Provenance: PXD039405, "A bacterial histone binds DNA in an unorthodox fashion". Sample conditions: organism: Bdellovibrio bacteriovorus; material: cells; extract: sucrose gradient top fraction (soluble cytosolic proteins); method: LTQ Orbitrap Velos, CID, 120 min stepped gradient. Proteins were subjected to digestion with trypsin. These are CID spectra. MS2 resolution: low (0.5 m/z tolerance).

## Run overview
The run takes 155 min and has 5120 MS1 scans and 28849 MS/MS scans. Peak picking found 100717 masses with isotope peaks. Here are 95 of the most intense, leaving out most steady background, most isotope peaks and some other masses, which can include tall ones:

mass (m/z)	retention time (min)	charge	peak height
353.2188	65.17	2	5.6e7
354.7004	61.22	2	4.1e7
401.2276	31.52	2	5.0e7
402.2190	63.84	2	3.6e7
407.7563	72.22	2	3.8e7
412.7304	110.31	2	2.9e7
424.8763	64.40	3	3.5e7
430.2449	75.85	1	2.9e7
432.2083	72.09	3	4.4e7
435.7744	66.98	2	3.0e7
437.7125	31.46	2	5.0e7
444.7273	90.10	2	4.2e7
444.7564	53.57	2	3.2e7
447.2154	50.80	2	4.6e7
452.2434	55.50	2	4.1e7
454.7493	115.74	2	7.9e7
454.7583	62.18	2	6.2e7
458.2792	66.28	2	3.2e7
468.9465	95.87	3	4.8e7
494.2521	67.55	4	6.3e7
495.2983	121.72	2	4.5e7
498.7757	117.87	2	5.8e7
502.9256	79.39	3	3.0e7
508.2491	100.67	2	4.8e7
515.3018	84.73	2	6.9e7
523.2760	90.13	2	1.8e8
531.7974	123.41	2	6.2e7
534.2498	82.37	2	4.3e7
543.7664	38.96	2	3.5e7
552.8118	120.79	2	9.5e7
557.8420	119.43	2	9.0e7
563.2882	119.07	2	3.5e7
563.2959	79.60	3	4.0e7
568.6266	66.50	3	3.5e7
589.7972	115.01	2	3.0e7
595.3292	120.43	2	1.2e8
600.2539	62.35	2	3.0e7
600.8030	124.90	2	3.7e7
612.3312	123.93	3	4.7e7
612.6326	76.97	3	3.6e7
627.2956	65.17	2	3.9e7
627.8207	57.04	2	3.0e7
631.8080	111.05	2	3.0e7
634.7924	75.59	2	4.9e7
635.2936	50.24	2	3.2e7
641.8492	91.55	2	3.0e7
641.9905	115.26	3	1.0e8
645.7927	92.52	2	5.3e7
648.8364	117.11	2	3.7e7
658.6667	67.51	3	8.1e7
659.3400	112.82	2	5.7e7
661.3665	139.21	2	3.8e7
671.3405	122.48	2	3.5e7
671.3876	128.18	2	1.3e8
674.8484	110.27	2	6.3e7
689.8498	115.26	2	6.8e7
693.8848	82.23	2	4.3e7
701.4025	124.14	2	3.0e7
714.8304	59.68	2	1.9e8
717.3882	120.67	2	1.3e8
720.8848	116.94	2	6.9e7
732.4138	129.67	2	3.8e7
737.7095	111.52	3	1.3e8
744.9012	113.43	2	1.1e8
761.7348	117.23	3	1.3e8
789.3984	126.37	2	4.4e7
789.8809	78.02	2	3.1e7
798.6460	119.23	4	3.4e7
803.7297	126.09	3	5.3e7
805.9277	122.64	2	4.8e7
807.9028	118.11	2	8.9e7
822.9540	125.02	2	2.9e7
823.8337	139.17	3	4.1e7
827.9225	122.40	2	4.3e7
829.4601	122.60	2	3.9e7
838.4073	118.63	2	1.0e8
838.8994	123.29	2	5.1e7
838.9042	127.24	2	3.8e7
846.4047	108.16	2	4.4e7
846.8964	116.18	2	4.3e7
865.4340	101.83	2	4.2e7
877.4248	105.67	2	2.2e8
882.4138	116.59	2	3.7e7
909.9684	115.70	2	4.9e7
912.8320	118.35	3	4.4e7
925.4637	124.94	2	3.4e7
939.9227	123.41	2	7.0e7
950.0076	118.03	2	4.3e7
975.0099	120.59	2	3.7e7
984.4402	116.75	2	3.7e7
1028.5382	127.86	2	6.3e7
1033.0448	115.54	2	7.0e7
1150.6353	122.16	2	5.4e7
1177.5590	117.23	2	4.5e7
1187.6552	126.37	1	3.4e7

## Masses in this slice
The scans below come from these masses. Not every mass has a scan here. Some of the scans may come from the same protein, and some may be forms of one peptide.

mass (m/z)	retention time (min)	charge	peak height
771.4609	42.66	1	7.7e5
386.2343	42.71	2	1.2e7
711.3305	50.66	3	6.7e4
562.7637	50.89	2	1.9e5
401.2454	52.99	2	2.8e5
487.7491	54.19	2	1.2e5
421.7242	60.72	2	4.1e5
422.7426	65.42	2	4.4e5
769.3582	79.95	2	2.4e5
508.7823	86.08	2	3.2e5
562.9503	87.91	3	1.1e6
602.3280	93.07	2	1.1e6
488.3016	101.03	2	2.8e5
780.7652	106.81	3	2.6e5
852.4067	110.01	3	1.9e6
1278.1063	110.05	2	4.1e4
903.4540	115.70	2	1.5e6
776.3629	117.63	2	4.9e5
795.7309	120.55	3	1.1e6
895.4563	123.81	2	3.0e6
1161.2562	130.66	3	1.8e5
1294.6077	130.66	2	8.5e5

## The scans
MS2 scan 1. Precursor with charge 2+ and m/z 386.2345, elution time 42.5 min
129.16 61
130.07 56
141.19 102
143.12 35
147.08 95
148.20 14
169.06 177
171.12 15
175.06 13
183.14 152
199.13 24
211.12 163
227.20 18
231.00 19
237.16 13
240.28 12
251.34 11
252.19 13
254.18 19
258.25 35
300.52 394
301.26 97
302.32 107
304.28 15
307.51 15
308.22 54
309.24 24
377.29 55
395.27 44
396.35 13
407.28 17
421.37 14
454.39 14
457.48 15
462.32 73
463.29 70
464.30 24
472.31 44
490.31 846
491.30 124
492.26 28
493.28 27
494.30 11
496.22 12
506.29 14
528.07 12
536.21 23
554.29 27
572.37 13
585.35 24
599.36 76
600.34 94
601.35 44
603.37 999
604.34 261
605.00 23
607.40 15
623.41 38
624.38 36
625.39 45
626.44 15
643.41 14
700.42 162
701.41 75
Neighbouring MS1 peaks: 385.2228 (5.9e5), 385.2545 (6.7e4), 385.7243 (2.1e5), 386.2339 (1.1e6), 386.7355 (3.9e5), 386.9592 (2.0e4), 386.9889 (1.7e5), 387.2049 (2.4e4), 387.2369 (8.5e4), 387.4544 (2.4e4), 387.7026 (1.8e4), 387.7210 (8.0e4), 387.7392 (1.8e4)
What each peak is:
- 147.08: y1
- 490.31: y4
- 603.37: y5
- 302.32: y5^2
- 700.42: y6
- 169.06: b2
- 395.27: b4
- 625.39: b6
- 129.16: y1-H2O
- 472.31: y4-H2O
- 585.35: y5-H2O
- 141.19: a2
- 396.35: b4 iso1
- 491.30: y4 iso1
- 604.34: y5 iso1
- 626.44: b6 iso1
- 701.41: y6 iso1
Match: APLITEK
Confidence: 99%
Protein: Large ribosomal subunit protein uL23 (rplW, Q6MJ16)

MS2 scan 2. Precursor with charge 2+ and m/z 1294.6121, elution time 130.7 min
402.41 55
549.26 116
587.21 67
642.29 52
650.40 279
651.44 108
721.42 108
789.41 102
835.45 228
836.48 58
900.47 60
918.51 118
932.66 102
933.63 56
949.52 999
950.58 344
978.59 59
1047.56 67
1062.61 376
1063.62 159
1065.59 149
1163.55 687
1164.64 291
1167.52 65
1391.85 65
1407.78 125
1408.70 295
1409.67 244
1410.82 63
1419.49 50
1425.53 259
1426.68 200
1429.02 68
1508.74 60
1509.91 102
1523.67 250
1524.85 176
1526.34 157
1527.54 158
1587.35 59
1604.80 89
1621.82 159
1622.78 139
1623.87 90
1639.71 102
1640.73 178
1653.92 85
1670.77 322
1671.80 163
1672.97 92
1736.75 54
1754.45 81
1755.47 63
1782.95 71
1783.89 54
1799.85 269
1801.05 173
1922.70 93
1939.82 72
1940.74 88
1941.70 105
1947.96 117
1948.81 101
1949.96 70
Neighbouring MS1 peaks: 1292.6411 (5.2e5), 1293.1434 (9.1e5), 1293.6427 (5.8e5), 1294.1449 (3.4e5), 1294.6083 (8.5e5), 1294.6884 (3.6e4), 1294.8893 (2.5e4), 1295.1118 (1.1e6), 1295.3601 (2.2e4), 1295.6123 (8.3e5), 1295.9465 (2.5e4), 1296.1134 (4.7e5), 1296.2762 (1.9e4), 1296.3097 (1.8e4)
What each peak is:
- 402.41: y3
- 549.26: y4
- 650.40: y5
- 721.42: y6
- 835.45: y7
- 949.52: y8
- 1062.61: y9
- 1163.55: y10
- 1408.70: y12
- 1523.67: y13
- 1670.77: y14
- 1799.85: y15
- 642.29: b7
- 789.41: b8
- 918.51: b9
- 1065.59: b10
- 1425.53: b13
- 1639.71: b15
- 1782.95: y15-NH3
- 1047.56: b10-H2O
- 1508.74: b14-H2O
- 1621.82: b15-H2O
- 1736.75: b16-NH3
- 651.44: y5 iso1
- 836.48: y7 iso1
- 950.58: y8 iso1
- 1063.62: y9 iso1
- 1164.64: y10 iso1
- 1409.67: y12 iso1
- 1426.68: b13 iso1
- 1524.85: y13 iso1
- 1622.78: b15-H2O iso1
- 1671.80: y14 iso1
- 1783.89: y15-NH3 iso1
Match: SDPALSAFEFDNMTINNATFQVR
Confidence: 99%
Protein: Uncharacterized protein (Bd2212, Q6ML11)

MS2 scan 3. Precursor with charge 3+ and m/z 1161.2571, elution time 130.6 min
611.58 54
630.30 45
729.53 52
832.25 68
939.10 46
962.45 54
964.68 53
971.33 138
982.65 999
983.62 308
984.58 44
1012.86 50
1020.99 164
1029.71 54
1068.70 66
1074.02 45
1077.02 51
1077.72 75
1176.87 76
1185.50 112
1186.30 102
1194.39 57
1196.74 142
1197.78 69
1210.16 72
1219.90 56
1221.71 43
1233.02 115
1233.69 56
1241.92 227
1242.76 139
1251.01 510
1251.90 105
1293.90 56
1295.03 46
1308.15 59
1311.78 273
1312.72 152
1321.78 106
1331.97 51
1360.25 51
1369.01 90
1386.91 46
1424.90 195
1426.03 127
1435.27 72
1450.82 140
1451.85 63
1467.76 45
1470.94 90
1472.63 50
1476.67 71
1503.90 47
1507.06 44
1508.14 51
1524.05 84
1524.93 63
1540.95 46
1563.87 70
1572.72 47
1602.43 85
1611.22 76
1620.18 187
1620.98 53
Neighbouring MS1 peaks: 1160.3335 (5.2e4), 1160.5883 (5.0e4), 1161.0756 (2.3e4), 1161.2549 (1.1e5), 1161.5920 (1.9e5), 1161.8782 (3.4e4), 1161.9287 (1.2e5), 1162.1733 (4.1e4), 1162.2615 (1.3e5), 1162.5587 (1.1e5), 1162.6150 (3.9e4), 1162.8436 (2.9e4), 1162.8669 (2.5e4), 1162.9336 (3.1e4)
What each peak is:
- 982.65: y9
- 1196.74: y11
- 1311.78: y12
- 1424.90: y13
- 1524.05: y14
- 1369.01: y26^2
- 1467.76: b13
- 1029.71: b19^2
- 1251.01: b23^2
- 964.68: y9-H2O
- 630.30: b5-NH3
- 1221.71: b11-H2O
- 1321.78: b12-NH3
- 1450.82: b13-NH3
- 1241.92: b23-H2O^2
- 1620.18: b30^2 or y30-H2O^2
- 983.62: y9 iso1
- 1197.78: y11 iso1
- 1312.72: y12 iso1
- 1426.03: y13 iso1
- 1451.85: b13-NH3 iso1
- 1524.93: y14 iso1
Match: QPEEYVGELGHVEGSSLM(+15.99)VLDTLPEQLGTLPK
Confidence: 90%
Protein: Rhodanese-related sulfurtransferases (Bd3549, Q6MHJ2)

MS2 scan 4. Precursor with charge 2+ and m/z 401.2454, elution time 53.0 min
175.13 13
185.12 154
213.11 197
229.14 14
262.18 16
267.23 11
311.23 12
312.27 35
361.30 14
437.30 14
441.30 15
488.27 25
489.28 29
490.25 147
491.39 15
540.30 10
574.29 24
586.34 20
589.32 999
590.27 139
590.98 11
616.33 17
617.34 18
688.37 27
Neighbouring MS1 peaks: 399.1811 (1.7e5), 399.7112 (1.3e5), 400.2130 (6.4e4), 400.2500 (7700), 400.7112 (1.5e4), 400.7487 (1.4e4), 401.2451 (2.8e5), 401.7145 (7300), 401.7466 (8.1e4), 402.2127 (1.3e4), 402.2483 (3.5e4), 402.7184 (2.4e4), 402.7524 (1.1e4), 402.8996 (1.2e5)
What each peak is:
- 175.13: y1
- 262.18: y2
- 490.25: y4
- 589.32: y5
- 688.37: y6
- 213.11: b2
- 312.27: b3
- 441.30: b4
- 540.30: b5
- 185.12: a2
- 491.39: y4 iso1
- 590.27: y5 iso1
Match: IVVEVSR
Confidence: 99%
Protein: Uncharacterized protein (Bd2212, Q6ML11)

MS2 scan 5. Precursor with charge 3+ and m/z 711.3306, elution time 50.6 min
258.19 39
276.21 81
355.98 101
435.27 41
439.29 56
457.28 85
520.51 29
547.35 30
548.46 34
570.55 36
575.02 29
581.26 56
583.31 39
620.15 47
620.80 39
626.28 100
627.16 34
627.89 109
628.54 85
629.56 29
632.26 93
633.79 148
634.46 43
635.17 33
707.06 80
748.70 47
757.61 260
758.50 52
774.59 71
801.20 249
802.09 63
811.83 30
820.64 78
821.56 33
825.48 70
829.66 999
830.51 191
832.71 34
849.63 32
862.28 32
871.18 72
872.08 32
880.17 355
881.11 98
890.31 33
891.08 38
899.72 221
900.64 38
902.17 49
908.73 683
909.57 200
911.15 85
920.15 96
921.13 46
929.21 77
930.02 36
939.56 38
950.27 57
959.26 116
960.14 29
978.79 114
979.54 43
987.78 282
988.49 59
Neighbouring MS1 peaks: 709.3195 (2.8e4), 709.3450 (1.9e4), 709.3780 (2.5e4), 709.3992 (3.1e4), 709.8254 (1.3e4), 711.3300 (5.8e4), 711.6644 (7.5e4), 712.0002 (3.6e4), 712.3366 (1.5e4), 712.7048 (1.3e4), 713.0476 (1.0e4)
What each peak is:
- 276.21: y2
- 825.48: y6
- 627.89: y11^2
- 707.06: y13^2
- 757.61: y14^2
- 801.20: y15^2
- 829.66: y16^2
- 880.17: y17^2
- 908.73: y18^2
- 959.26: y19^2
- 987.78: y20^2
- 258.19: y2-H2O
- 457.28: b6-H2O
- 920.15: b20-H2O^2
- 355.98: y5^2 or b5-H2O
Match: GTGTGTGSTGTGGTTIDYRDEK
Confidence: 99%
Protein: Uncharacterized protein (Bd2212, Q6ML11)

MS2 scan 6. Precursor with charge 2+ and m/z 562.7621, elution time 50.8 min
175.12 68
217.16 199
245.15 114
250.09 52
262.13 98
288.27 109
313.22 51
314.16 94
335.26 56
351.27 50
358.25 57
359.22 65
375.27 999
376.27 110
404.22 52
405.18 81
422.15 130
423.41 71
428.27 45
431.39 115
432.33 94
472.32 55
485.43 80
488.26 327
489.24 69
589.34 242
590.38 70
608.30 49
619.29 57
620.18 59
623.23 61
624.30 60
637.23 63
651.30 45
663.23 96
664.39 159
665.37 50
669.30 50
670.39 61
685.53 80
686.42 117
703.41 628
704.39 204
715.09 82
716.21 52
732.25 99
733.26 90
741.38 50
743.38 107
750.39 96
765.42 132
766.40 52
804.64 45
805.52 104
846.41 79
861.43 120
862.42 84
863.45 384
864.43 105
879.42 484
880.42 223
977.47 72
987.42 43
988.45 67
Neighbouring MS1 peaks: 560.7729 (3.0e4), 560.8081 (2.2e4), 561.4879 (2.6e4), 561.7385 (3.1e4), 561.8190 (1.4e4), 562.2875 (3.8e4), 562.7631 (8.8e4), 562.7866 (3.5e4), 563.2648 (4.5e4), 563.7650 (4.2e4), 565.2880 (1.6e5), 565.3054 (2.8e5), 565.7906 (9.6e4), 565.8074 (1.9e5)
What each peak is:
- 175.12: y1
- 288.27: y2
- 375.27: y3
- 488.26: y4
- 589.34: y5
- 703.41: y6
- 863.45: y7
- 977.47: y8
- 262.13: b2
- 422.15: b3
- 637.23: b5
- 750.39: b6
- 358.25: y3-NH3
- 686.42: y6-NH3
- 846.41: y7-NH3
- 404.22: b3-H2O
- 405.18: b3-NH3
- 619.29: b5-H2O
- 620.18: b5-NH3
- 732.25: b6-H2O
- 245.15: b2-NH3 or y4^2
- 376.27: y3 iso1
- 590.38: y5 iso1
- 704.39: y6 iso1
- 864.43: y7 iso1
Match: M(+15.99)NC(+57.02)NTISLR
Confidence: 99%
Protein: Uncharacterized protein (Bd2212, Q6ML11)

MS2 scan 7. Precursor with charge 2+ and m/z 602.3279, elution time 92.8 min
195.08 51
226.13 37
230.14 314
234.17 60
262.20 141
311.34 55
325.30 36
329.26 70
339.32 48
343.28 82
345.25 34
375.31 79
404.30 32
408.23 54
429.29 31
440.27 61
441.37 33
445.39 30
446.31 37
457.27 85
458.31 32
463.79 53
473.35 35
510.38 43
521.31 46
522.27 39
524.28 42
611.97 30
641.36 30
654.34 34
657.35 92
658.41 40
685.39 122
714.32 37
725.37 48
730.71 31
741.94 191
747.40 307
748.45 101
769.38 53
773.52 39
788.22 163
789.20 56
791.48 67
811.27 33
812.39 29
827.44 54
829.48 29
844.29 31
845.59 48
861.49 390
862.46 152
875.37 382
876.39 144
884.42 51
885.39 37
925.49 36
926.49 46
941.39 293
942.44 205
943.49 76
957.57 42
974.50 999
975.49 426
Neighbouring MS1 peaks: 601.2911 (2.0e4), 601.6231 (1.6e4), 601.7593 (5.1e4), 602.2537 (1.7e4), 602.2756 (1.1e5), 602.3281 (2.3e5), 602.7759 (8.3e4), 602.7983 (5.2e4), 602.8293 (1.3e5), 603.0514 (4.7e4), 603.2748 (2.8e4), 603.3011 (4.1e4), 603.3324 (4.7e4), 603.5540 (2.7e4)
What each peak is:
- 262.20: y2
- 375.31: y3
- 446.31: y4
- 747.40: y7
- 861.49: y8
- 974.50: y9
- 230.14: b2
- 343.28: b3
- 457.27: b4
- 829.48: b8
- 957.57: y9-NH3
- 325.30: b3-H2O
- 440.27: b4-NH3
- 925.49: b9-NH3
- 458.31: b4 iso1
- 748.45: y7 iso1
- 862.46: y8 iso1
- 975.49: y9 iso1
Match: TQLNFPGAISR
Confidence: 99%
Protein: Uncharacterized protein (Bd2212, Q6ML11)

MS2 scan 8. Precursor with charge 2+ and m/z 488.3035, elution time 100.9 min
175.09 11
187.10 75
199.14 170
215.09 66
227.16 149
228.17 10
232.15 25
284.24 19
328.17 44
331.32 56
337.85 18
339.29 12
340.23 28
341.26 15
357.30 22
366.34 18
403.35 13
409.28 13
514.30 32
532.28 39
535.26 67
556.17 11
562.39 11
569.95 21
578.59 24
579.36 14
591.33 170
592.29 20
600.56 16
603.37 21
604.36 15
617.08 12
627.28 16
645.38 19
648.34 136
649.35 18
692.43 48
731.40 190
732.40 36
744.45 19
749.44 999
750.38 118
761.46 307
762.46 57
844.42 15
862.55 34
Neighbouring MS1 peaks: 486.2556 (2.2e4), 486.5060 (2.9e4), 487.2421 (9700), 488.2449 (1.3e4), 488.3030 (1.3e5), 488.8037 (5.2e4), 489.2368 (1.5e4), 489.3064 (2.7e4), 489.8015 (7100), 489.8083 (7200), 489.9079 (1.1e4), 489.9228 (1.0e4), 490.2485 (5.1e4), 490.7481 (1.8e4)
What each peak is:
- 175.09: y1
- 232.15: y2
- 331.32: y3
- 591.33: y5
- 692.43: y6
- 749.44: y7
- 862.55: y8
- 227.16: b2
- 532.28: b5
- 645.38: b6
- 744.45: b7
- 215.09: y2-NH3
- 731.40: y7-H2O
- 514.30: b5-H2O
- 199.14: a2
- 357.30: a4
- 592.29: y5 iso1
- 750.38: y7 iso1
Match: IIGTFIVGR
Confidence: 99%
Protein: Uncharacterized protein (Bd2212, Q6ML11)

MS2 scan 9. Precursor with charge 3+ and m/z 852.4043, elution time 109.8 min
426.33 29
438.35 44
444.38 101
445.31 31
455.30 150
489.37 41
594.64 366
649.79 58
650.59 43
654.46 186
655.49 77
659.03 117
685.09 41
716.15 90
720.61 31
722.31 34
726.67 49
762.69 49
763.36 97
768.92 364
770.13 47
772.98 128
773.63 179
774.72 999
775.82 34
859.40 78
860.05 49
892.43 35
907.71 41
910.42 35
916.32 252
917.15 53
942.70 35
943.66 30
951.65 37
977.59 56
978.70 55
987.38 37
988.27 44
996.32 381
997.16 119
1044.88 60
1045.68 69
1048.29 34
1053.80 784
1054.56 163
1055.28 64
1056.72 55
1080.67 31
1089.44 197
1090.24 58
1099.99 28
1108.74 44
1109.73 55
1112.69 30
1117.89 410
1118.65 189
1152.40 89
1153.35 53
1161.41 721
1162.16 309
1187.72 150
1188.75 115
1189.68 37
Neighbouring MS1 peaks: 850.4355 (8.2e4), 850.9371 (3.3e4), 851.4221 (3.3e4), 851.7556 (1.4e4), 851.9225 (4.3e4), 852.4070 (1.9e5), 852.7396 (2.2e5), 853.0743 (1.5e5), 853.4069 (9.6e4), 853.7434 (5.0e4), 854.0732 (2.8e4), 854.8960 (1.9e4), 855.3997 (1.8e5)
What each peak is:
- 444.38: y4
- 654.46: y6
- 977.59: y8
- 1187.72: y10
- 594.64: y10^2
- 659.03: y11^2
- 716.15: y12^2
- 772.98: y13^2
- 916.32: y16^2
- 996.32: y17^2
- 1053.80: y18^2
- 1089.44: y19^2
- 1117.89: y20^2
- 1161.41: y21^2
- 774.72: y21^3
- 910.42: b9
- 951.65: b17^2
- 1056.72: b19^2
- 426.33: y4-H2O
- 892.43: b9-H2O
- 445.31: y4 iso1
- 655.49: y6 iso1
- 1188.75: y10 iso1
Match: SFSGADC(+57.02)NATNNEPIWHPIPSIK
Confidence: 99%
Protein: Uncharacterized protein (Bd2212, Q6ML11)

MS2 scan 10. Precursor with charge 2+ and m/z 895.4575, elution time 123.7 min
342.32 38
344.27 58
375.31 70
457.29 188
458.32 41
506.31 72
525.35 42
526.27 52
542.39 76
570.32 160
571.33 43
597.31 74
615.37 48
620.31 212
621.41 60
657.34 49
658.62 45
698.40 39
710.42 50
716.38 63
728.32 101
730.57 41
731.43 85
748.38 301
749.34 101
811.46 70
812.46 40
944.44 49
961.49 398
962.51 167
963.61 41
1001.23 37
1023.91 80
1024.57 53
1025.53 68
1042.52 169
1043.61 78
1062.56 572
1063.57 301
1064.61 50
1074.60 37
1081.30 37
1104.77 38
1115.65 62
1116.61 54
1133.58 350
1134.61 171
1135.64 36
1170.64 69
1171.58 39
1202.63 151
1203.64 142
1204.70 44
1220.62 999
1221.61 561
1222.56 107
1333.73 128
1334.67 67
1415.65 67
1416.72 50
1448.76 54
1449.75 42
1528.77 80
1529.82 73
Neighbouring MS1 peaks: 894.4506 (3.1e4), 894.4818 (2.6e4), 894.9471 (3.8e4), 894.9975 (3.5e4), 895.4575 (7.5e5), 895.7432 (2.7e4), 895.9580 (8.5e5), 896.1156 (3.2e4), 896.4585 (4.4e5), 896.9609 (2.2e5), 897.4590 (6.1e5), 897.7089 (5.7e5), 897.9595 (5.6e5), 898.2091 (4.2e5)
What each peak is:
- 375.31: y3
- 506.31: y4
- 620.31: y5
- 748.38: y6
- 961.49: y8
- 1062.56: y9
- 1133.58: y10
- 1220.62: y11
- 1333.73: y12
- 1448.76: y13
- 342.32: b3
- 457.29: b4
- 570.32: b5
- 657.34: b6
- 728.32: b7
- 1042.52: b10
- 1170.64: b11
- 1415.65: b13
- 1528.77: b14
- 731.43: y6-NH3
- 944.44: y8-NH3
- 1115.65: y10-H2O
- 1202.63: y11-H2O
- 710.42: b7-H2O
- 811.46: b8-H2O
- 1024.57: b10-H2O
- 1025.53: b10-NH3
- 542.39: a5
- 458.32: b4 iso1
- 571.33: b5 iso1
- 621.41: y5 iso1
- 749.34: y6 iso1
- 812.46: b8-H2O iso1
- 962.51: y8 iso1
- 1043.61: b10 iso1
- 1063.57: y9 iso1
- 1134.61: y10 iso1
- 1171.58: b11 iso1
- 1203.64: y11-H2O iso1
- 1221.61: y11 iso1
- 1334.67: y12 iso1
- 1416.72: b13 iso1
- 1449.75: y13 iso1
- 1529.82: b14 iso1
Match: LDLDISATNVQNMIDK
Confidence: 99%
Protein: Uncharacterized protein (Bd2212, Q6ML11)

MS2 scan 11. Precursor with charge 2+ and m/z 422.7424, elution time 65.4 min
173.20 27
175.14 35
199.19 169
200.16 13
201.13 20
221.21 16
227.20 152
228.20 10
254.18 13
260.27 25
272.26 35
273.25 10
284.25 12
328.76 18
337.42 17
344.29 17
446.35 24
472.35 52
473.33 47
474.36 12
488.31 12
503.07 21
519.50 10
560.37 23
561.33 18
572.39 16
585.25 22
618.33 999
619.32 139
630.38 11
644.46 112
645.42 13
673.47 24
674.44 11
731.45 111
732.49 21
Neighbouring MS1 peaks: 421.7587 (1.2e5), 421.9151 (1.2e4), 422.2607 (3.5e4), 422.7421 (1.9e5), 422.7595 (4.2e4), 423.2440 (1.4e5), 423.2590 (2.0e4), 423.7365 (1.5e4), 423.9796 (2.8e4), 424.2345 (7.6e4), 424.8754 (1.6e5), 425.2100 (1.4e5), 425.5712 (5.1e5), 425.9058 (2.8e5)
What each peak is:
- 260.27: y2
- 618.33: y5
- 731.45: y6
- 227.20: b2
- 585.25: b5
- 199.19: a2
- 619.32: y5 iso1
- 732.49: y6 iso1
Match: ILNEDLK
Confidence: 20%
Next best: LLNEDLK 20%
Mass alone cannot separate the I and L versions.
Protein: TIGR02757 family protein (LMANV2_240068, A0AAQ1NXA8, Leptospira interrogans), if the peptide is right

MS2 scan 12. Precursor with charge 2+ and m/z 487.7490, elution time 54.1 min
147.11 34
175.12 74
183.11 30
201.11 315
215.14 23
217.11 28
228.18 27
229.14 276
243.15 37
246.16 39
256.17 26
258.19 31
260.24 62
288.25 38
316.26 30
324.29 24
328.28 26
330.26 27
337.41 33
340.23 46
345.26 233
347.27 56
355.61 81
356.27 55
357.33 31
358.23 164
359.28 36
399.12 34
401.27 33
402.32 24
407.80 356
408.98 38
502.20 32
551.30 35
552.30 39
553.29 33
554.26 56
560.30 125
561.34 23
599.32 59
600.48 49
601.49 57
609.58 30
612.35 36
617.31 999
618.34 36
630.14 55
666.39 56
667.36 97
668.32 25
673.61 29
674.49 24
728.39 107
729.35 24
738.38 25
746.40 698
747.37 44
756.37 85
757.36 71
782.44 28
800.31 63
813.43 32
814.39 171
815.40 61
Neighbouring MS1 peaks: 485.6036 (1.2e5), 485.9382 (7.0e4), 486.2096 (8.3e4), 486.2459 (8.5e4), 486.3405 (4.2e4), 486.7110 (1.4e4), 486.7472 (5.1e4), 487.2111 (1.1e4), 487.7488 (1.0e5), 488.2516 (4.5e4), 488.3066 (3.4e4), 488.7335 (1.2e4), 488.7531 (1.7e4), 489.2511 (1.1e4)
What each peak is:
- 175.12: y1
- 288.25: y2
- 345.26: y3
- 560.30: y5
- 617.31: y6
- 746.40: y7
- 229.14: b2
- 358.23: b3
- 502.20: b5
- 800.31: b8
- 599.32: y6-H2O
- 728.39: y7-H2O
- 340.23: b3-H2O
- 612.35: b6-H2O
- 782.44: b8-H2O
- 201.11: a2
- 330.26: a3
- 359.28: b3 iso1
- 561.34: y5 iso1
- 618.34: y6 iso1
- 747.37: y7 iso1
Match: DLEGSQGLR
Confidence: 99%
Protein: PilZ domain-containing protein (Bd2059, Q6MLF2)

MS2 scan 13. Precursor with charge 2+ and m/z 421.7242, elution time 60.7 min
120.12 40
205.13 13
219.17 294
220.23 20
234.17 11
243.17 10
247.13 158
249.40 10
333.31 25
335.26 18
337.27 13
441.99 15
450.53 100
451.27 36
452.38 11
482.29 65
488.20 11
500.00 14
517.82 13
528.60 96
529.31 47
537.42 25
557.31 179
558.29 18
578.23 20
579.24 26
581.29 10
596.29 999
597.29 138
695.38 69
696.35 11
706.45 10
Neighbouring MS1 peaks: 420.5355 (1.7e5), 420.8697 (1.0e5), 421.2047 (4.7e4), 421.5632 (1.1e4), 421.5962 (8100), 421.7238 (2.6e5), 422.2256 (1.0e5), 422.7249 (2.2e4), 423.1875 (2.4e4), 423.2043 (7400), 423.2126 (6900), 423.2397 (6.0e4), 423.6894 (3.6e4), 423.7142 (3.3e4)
What each peak is:
- 234.17: y2
- 482.29: y4
- 596.29: y5
- 695.38: y6
- 247.13: b2
- 579.24: y5-NH3
- 219.17: a2
- 333.31: a3
- 597.29: y5 iso1
Match: FVNFTSK
Confidence: 99%
Protein: Rhodanese-related sulfurtransferases (Bd3549, Q6MHJ2)

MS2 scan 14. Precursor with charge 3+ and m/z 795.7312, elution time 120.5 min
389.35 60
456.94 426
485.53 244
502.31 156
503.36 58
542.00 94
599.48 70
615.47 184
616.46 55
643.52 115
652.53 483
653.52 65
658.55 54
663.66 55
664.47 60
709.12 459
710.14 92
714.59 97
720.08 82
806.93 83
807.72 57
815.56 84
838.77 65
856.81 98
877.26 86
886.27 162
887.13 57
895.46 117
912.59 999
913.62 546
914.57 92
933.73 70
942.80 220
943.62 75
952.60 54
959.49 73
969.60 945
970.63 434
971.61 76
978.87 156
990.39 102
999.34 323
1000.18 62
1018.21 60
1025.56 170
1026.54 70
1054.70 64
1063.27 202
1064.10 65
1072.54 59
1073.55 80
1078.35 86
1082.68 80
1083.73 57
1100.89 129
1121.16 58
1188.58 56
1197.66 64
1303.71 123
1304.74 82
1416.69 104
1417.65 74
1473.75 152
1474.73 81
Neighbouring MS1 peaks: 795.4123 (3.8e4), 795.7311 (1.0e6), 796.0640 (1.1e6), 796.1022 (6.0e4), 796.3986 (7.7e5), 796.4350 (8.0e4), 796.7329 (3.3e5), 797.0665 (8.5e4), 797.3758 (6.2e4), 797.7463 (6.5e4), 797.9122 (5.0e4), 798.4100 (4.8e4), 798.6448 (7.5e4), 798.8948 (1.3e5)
What each peak is:
- 389.35: y3
- 502.31: y4
- 615.47: y5
- 815.56: y7
- 912.59: y8
- 969.60: y9
- 485.53: y9^2
- 1082.68: y10
- 542.00: y10^2
- 1197.66: y11
- 599.48: y11^2
- 1078.35: y19^2
- 1025.56: b9
- 1188.58: b10
- 1303.71: b11
- 652.53: b11^2
- 1416.69: b12
- 709.12: b12^2
- 1473.75: b13
- 886.27: b16^2
- 942.80: b17^2
- 999.34: b18^2
- 1063.27: b19^2
- 952.60: y9-NH3
- 643.52: b11-H2O^2
- 456.94: b8^2 or y8^2
- 895.46: b8-NH3 or y8-NH3
- 503.36: y4 iso1
- 616.46: y5 iso1
- 913.62: y8 iso1
- 970.63: y9 iso1
- 1026.54: b9 iso1
- 1083.73: y10 iso1
- 1304.74: b11 iso1
- 1417.65: b12 iso1
- 1474.73: b13 iso1
Match: TENPHFEGIYDIGPAELLQNK
Confidence: 99%
Protein: Rhodanese-related sulfurtransferases (Bd3549, Q6MHJ2)

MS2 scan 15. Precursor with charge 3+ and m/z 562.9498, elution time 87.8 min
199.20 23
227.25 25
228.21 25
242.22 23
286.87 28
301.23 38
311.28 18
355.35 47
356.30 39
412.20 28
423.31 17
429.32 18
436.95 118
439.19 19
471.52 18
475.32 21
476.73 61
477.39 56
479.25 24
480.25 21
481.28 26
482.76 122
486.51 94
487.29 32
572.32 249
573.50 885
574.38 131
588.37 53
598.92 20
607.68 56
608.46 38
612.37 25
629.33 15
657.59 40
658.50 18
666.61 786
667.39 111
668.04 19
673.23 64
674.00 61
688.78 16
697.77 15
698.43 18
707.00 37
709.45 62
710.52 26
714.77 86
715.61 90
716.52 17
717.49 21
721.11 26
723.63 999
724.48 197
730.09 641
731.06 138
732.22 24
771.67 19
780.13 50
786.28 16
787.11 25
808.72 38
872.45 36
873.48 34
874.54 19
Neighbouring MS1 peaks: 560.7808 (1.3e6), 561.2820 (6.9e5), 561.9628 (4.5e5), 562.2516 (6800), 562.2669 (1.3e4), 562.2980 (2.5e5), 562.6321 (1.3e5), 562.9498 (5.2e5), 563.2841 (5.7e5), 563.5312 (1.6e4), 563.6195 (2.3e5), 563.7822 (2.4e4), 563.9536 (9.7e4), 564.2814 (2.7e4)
What each peak is:
- 475.32: y4
- 572.32: y5
- 709.45: y6
- 872.45: y7
- 436.95: y7^2
- 486.51: y8^2
- 573.50: y10^2
- 666.61: y11^2
- 723.63: y12^2
- 482.76: y12^3
- 780.13: y13^2
- 242.22: b3
- 612.37: b6-NH3
- 714.77: y12-H2O^2 or y12-NH3^2
- 710.52: y6 iso1
Match: AGINWSSVYHPQATR
Confidence: 99%
Protein: Uncharacterized protein (Bd2212, Q6ML11)

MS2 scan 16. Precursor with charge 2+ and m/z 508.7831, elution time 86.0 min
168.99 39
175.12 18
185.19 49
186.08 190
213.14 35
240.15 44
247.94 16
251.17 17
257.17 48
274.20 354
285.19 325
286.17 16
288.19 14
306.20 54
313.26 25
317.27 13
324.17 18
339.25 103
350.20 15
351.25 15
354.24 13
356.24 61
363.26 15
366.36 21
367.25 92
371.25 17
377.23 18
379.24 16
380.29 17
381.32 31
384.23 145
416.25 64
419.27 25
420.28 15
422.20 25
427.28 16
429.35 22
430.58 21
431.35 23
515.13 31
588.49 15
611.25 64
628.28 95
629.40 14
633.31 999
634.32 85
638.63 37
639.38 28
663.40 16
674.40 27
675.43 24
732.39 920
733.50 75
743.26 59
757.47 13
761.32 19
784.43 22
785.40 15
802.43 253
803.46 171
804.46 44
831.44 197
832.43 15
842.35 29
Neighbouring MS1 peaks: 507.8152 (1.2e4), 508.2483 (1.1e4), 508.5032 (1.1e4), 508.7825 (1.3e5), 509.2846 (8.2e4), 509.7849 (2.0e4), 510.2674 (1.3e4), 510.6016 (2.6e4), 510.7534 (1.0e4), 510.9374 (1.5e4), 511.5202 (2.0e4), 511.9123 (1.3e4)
What each peak is:
- 274.20: y2
- 633.31: y5
- 732.39: y6
- 831.44: y7
- 416.25: y7^2
- 186.08: b2
- 285.19: b3
- 384.23: b4
- 515.13: b5
- 628.28: b6
- 743.26: b7
- 842.35: b8
- 168.99: b2-NH3
- 611.25: b6-NH3
- 356.24: a4
- 629.40: b6 iso1
- 634.32: y5 iso1
- 733.50: y6 iso1
- 832.43: y7 iso1
Match: ANVVMIDVR
Confidence: 99%
Protein: Rhodanese-related sulfurtransferases (Bd3549, Q6MHJ2)

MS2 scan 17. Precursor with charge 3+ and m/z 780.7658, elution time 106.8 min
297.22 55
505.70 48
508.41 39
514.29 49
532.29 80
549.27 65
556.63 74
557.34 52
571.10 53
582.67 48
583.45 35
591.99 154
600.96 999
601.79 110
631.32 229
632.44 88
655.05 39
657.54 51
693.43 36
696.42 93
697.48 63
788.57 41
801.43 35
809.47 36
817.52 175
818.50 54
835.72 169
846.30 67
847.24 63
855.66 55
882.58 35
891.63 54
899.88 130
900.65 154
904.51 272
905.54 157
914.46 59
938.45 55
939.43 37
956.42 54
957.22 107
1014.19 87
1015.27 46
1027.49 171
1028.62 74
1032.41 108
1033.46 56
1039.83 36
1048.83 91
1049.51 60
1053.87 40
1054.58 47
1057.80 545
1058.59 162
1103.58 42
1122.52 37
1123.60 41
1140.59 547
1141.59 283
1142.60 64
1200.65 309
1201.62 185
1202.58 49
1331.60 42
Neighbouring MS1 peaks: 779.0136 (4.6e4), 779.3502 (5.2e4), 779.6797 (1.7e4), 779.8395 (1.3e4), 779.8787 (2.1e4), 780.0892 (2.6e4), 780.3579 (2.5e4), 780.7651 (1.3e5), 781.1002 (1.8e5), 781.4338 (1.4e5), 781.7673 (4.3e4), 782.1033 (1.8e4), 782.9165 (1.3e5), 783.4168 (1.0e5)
What each peak is:
- 532.29: y5
- 631.32: y6
- 817.52: y8
- 904.51: y9
- 1032.41: y10
- 1103.58: y11
- 1200.65: y12
- 600.96: y12^2
- 657.54: y13^2
- 835.72: y16^2
- 899.88: y17^2
- 956.42: y18^2
- 1014.19: y19^2
- 1057.80: y20^2
- 1027.49: b9
- 1140.59: b10
- 655.05: b12^2
- 855.66: b16^2
- 591.99: y12-H2O^2
- 1122.52: b10-H2O
- 1123.60: b10-NH3
- 632.44: y6 iso1
- 818.50: y8 iso1
- 905.54: y9 iso1
- 1028.62: b9 iso1
- 1033.46: y10 iso1
- 1141.59: b10 iso1
- 1201.62: y12 iso1
Match: LISDLENNKIPAQSSVVNLASK
Confidence: 99%
Protein: Uncharacterized protein (Bd2212, Q6ML11)

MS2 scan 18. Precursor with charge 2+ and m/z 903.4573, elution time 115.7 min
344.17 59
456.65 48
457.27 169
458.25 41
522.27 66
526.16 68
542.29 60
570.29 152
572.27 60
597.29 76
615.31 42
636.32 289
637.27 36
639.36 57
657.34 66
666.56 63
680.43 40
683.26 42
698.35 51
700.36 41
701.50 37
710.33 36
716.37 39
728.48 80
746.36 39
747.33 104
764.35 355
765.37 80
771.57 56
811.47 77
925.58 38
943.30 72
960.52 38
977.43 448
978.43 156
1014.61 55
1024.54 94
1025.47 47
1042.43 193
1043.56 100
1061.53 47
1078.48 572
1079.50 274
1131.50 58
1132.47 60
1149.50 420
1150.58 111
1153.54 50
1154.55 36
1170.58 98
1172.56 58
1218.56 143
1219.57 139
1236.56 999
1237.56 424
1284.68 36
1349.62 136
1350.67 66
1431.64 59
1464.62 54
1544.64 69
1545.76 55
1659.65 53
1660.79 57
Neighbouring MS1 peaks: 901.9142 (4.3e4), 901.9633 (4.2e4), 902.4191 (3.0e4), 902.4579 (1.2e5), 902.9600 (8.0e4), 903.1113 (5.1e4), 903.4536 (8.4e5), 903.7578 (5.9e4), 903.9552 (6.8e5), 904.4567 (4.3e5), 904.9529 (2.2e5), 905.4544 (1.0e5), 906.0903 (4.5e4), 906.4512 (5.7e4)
Against scan 10, the neutral mass is about 16.00 Da heavier. Recurring here: scan 10's b4, b5, b6, b7, b10 and b11. Shifted by that mass: that scan's b13 to 1431.64, b14 to 1544.64, y4 to 522.27, y5 to 636.32, y6 to 764.35.
What each peak is:
- 522.27: y4
- 636.32: y5
- 764.35: y6
- 977.43: y8
- 1078.48: y9
- 1149.50: y10
- 1236.56: y11
- 1349.62: y12
- 1464.62: y13
- 457.27: b4
- 570.29: b5
- 657.34: b6
- 728.48: b7
- 1042.43: b10
- 1170.58: b11
- 1284.68: b12
- 1431.64: b13
- 1544.64: b14
- 1659.65: b15
- 746.36: y6-H2O
- 747.33: y6-NH3
- 960.52: y8-NH3
- 1061.53: y9-NH3
- 1131.50: y10-H2O
- 1132.47: y10-NH3
- 1218.56: y11-H2O
- 639.36: b6-H2O
- 710.33: b7-H2O
- 811.47: b8-H2O
- 925.58: b9-H2O
- 1024.54: b10-H2O
- 1153.54: b11-NH3
- 542.29: a5
- 700.36: a7
- 1014.61: a10
- 458.25: b4 iso1
- 637.27: y5 iso1
- 765.37: y6 iso1
- 978.43: y8 iso1
- 1043.56: b10 iso1
- 1079.50: y9 iso1
- 1150.58: y10 iso1
- 1154.55: b11-NH3 iso1
- 1237.56: y11 iso1
- 1350.67: y12 iso1
- 1545.76: b14 iso1
- 1660.79: b15 iso1
Match: LDLDISATNVQNM(+15.99)IDK
Confidence: 99%
Protein: Uncharacterized protein (Bd2212, Q6ML11)

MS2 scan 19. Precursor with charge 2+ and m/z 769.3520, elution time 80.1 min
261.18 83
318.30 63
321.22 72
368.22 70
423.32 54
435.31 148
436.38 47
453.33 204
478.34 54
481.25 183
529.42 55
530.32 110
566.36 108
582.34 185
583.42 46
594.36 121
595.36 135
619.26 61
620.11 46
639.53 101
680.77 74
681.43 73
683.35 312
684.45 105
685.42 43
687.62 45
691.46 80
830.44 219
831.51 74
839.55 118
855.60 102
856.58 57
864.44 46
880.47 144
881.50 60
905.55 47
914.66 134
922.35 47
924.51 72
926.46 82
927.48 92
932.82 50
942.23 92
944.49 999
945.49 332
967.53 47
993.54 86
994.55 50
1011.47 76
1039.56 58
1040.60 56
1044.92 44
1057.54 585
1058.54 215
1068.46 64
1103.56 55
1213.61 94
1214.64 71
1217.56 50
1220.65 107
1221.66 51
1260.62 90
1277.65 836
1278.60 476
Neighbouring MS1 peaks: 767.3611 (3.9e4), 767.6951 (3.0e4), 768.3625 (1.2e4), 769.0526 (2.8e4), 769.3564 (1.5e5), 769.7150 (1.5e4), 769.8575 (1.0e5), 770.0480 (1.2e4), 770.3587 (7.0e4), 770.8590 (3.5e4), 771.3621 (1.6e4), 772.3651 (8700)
What each peak is:
- 321.22: y3
- 435.31: y4
- 582.34: y5
- 683.35: y6
- 830.44: y7
- 944.49: y8
- 1057.54: y9
- 529.42: y9^2
- 1220.65: y10
- 1277.65: y11
- 639.53: y11^2
- 261.18: b2
- 318.30: b3
- 481.25: b4
- 594.36: b5
- 1103.56: b9
- 1217.56: b10
- 926.46: y8-H2O
- 927.48: y8-NH3
- 1039.56: y9-H2O
- 1260.62: y11-NH3
- 691.46: b6-NH3
- 453.33: a4
- 566.36: a5
- 436.38: y4 iso1
- 583.42: y5 iso1
- 684.45: y6 iso1
- 831.51: y7 iso1
- 945.49: y8 iso1
- 1058.54: y9 iso1
- 1221.66: y10 iso1
- 1278.60: y11 iso1
Match: LM(+15.99)GYINM(+15.99)TFNSSK
Confidence: 99%
Protein: Uncharacterized protein (Bd2212, Q6ML11)

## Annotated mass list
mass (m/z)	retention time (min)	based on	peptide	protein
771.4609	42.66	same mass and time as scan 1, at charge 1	APLITEK	rplW
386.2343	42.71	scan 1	APLITEK	rplW
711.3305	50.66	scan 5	GTGTGTGSTGTGGTTIDYRDEK	Uncharacterized protein (Q6ML11)
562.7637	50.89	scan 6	M(+15.99)NC(+57.02)NTISLR	Uncharacterized protein (Q6ML11)
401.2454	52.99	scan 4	IVVEVSR	Uncharacterized protein (Q6ML11)
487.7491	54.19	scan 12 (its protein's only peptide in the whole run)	DLEGSQGLR	PilZ domain-containing protein (Q6MLF2) (rests on one peptide)
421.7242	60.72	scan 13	FVNFTSK	Rhodanese-related sulfurtransferases (Q6MHJ2)
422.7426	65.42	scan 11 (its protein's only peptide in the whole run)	ILNEDLK (only a guess)	TIGR02757 family protein (A0AAQ1NXA8), if the peptide is right (rests on one peptide)
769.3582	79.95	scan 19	LM(+15.99)GYINM(+15.99)TFNSSK	Uncharacterized protein (Q6ML11)
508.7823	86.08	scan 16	ANVVMIDVR	Rhodanese-related sulfurtransferases (Q6MHJ2)
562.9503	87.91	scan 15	AGINWSSVYHPQATR	Uncharacterized protein (Q6ML11)
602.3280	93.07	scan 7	TQLNFPGAISR	Uncharacterized protein (Q6ML11)
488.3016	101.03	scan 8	IIGTFIVGR	Uncharacterized protein (Q6ML11)
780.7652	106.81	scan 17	LISDLENNKIPAQSSVVNLASK	Uncharacterized protein (Q6ML11)
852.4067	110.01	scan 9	SFSGADC(+57.02)NATNNEPIWHPIPSIK	Uncharacterized protein (Q6ML11)
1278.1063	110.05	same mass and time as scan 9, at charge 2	SFSGADC(+57.02)NATNNEPIWHPIPSIK	Uncharacterized protein (Q6ML11)
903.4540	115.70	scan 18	LDLDISATNVQNM(+15.99)IDK	Uncharacterized protein (Q6ML11)
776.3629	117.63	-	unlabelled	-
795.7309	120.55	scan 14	TENPHFEGIYDIGPAELLQNK	Rhodanese-related sulfurtransferases (Q6MHJ2)
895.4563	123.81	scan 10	LDLDISATNVQNMIDK	Uncharacterized protein (Q6ML11)
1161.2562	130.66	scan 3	QPEEYVGELGHVEGSSLM(+15.99)VLDTLPEQLGTLPK	Rhodanese-related sulfurtransferases (Q6MHJ2)
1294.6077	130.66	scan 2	SDPALSAFEFDNMTINNATFQVR	Uncharacterized protein (Q6ML11)

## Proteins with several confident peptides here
- Scans 2, 4, 5, 6, 7, 8, 9, 10, 15, 17, 18 and 19: 11 peptides of Uncharacterized protein (Bd2212, Q6ML11). These scans cover residues 581-602, 617-638, 660-666, 676-691, 724-747, 811-833, 868-876, 886-900, 913-935 and 941-949 of its 995 residues.
- Scans 3, 13, 14 and 16: 4 peptides of Rhodanese-related sulfurtransferases (Bd3549, Q6MHJ2). These scans cover residues 3-71 of its 119 residues.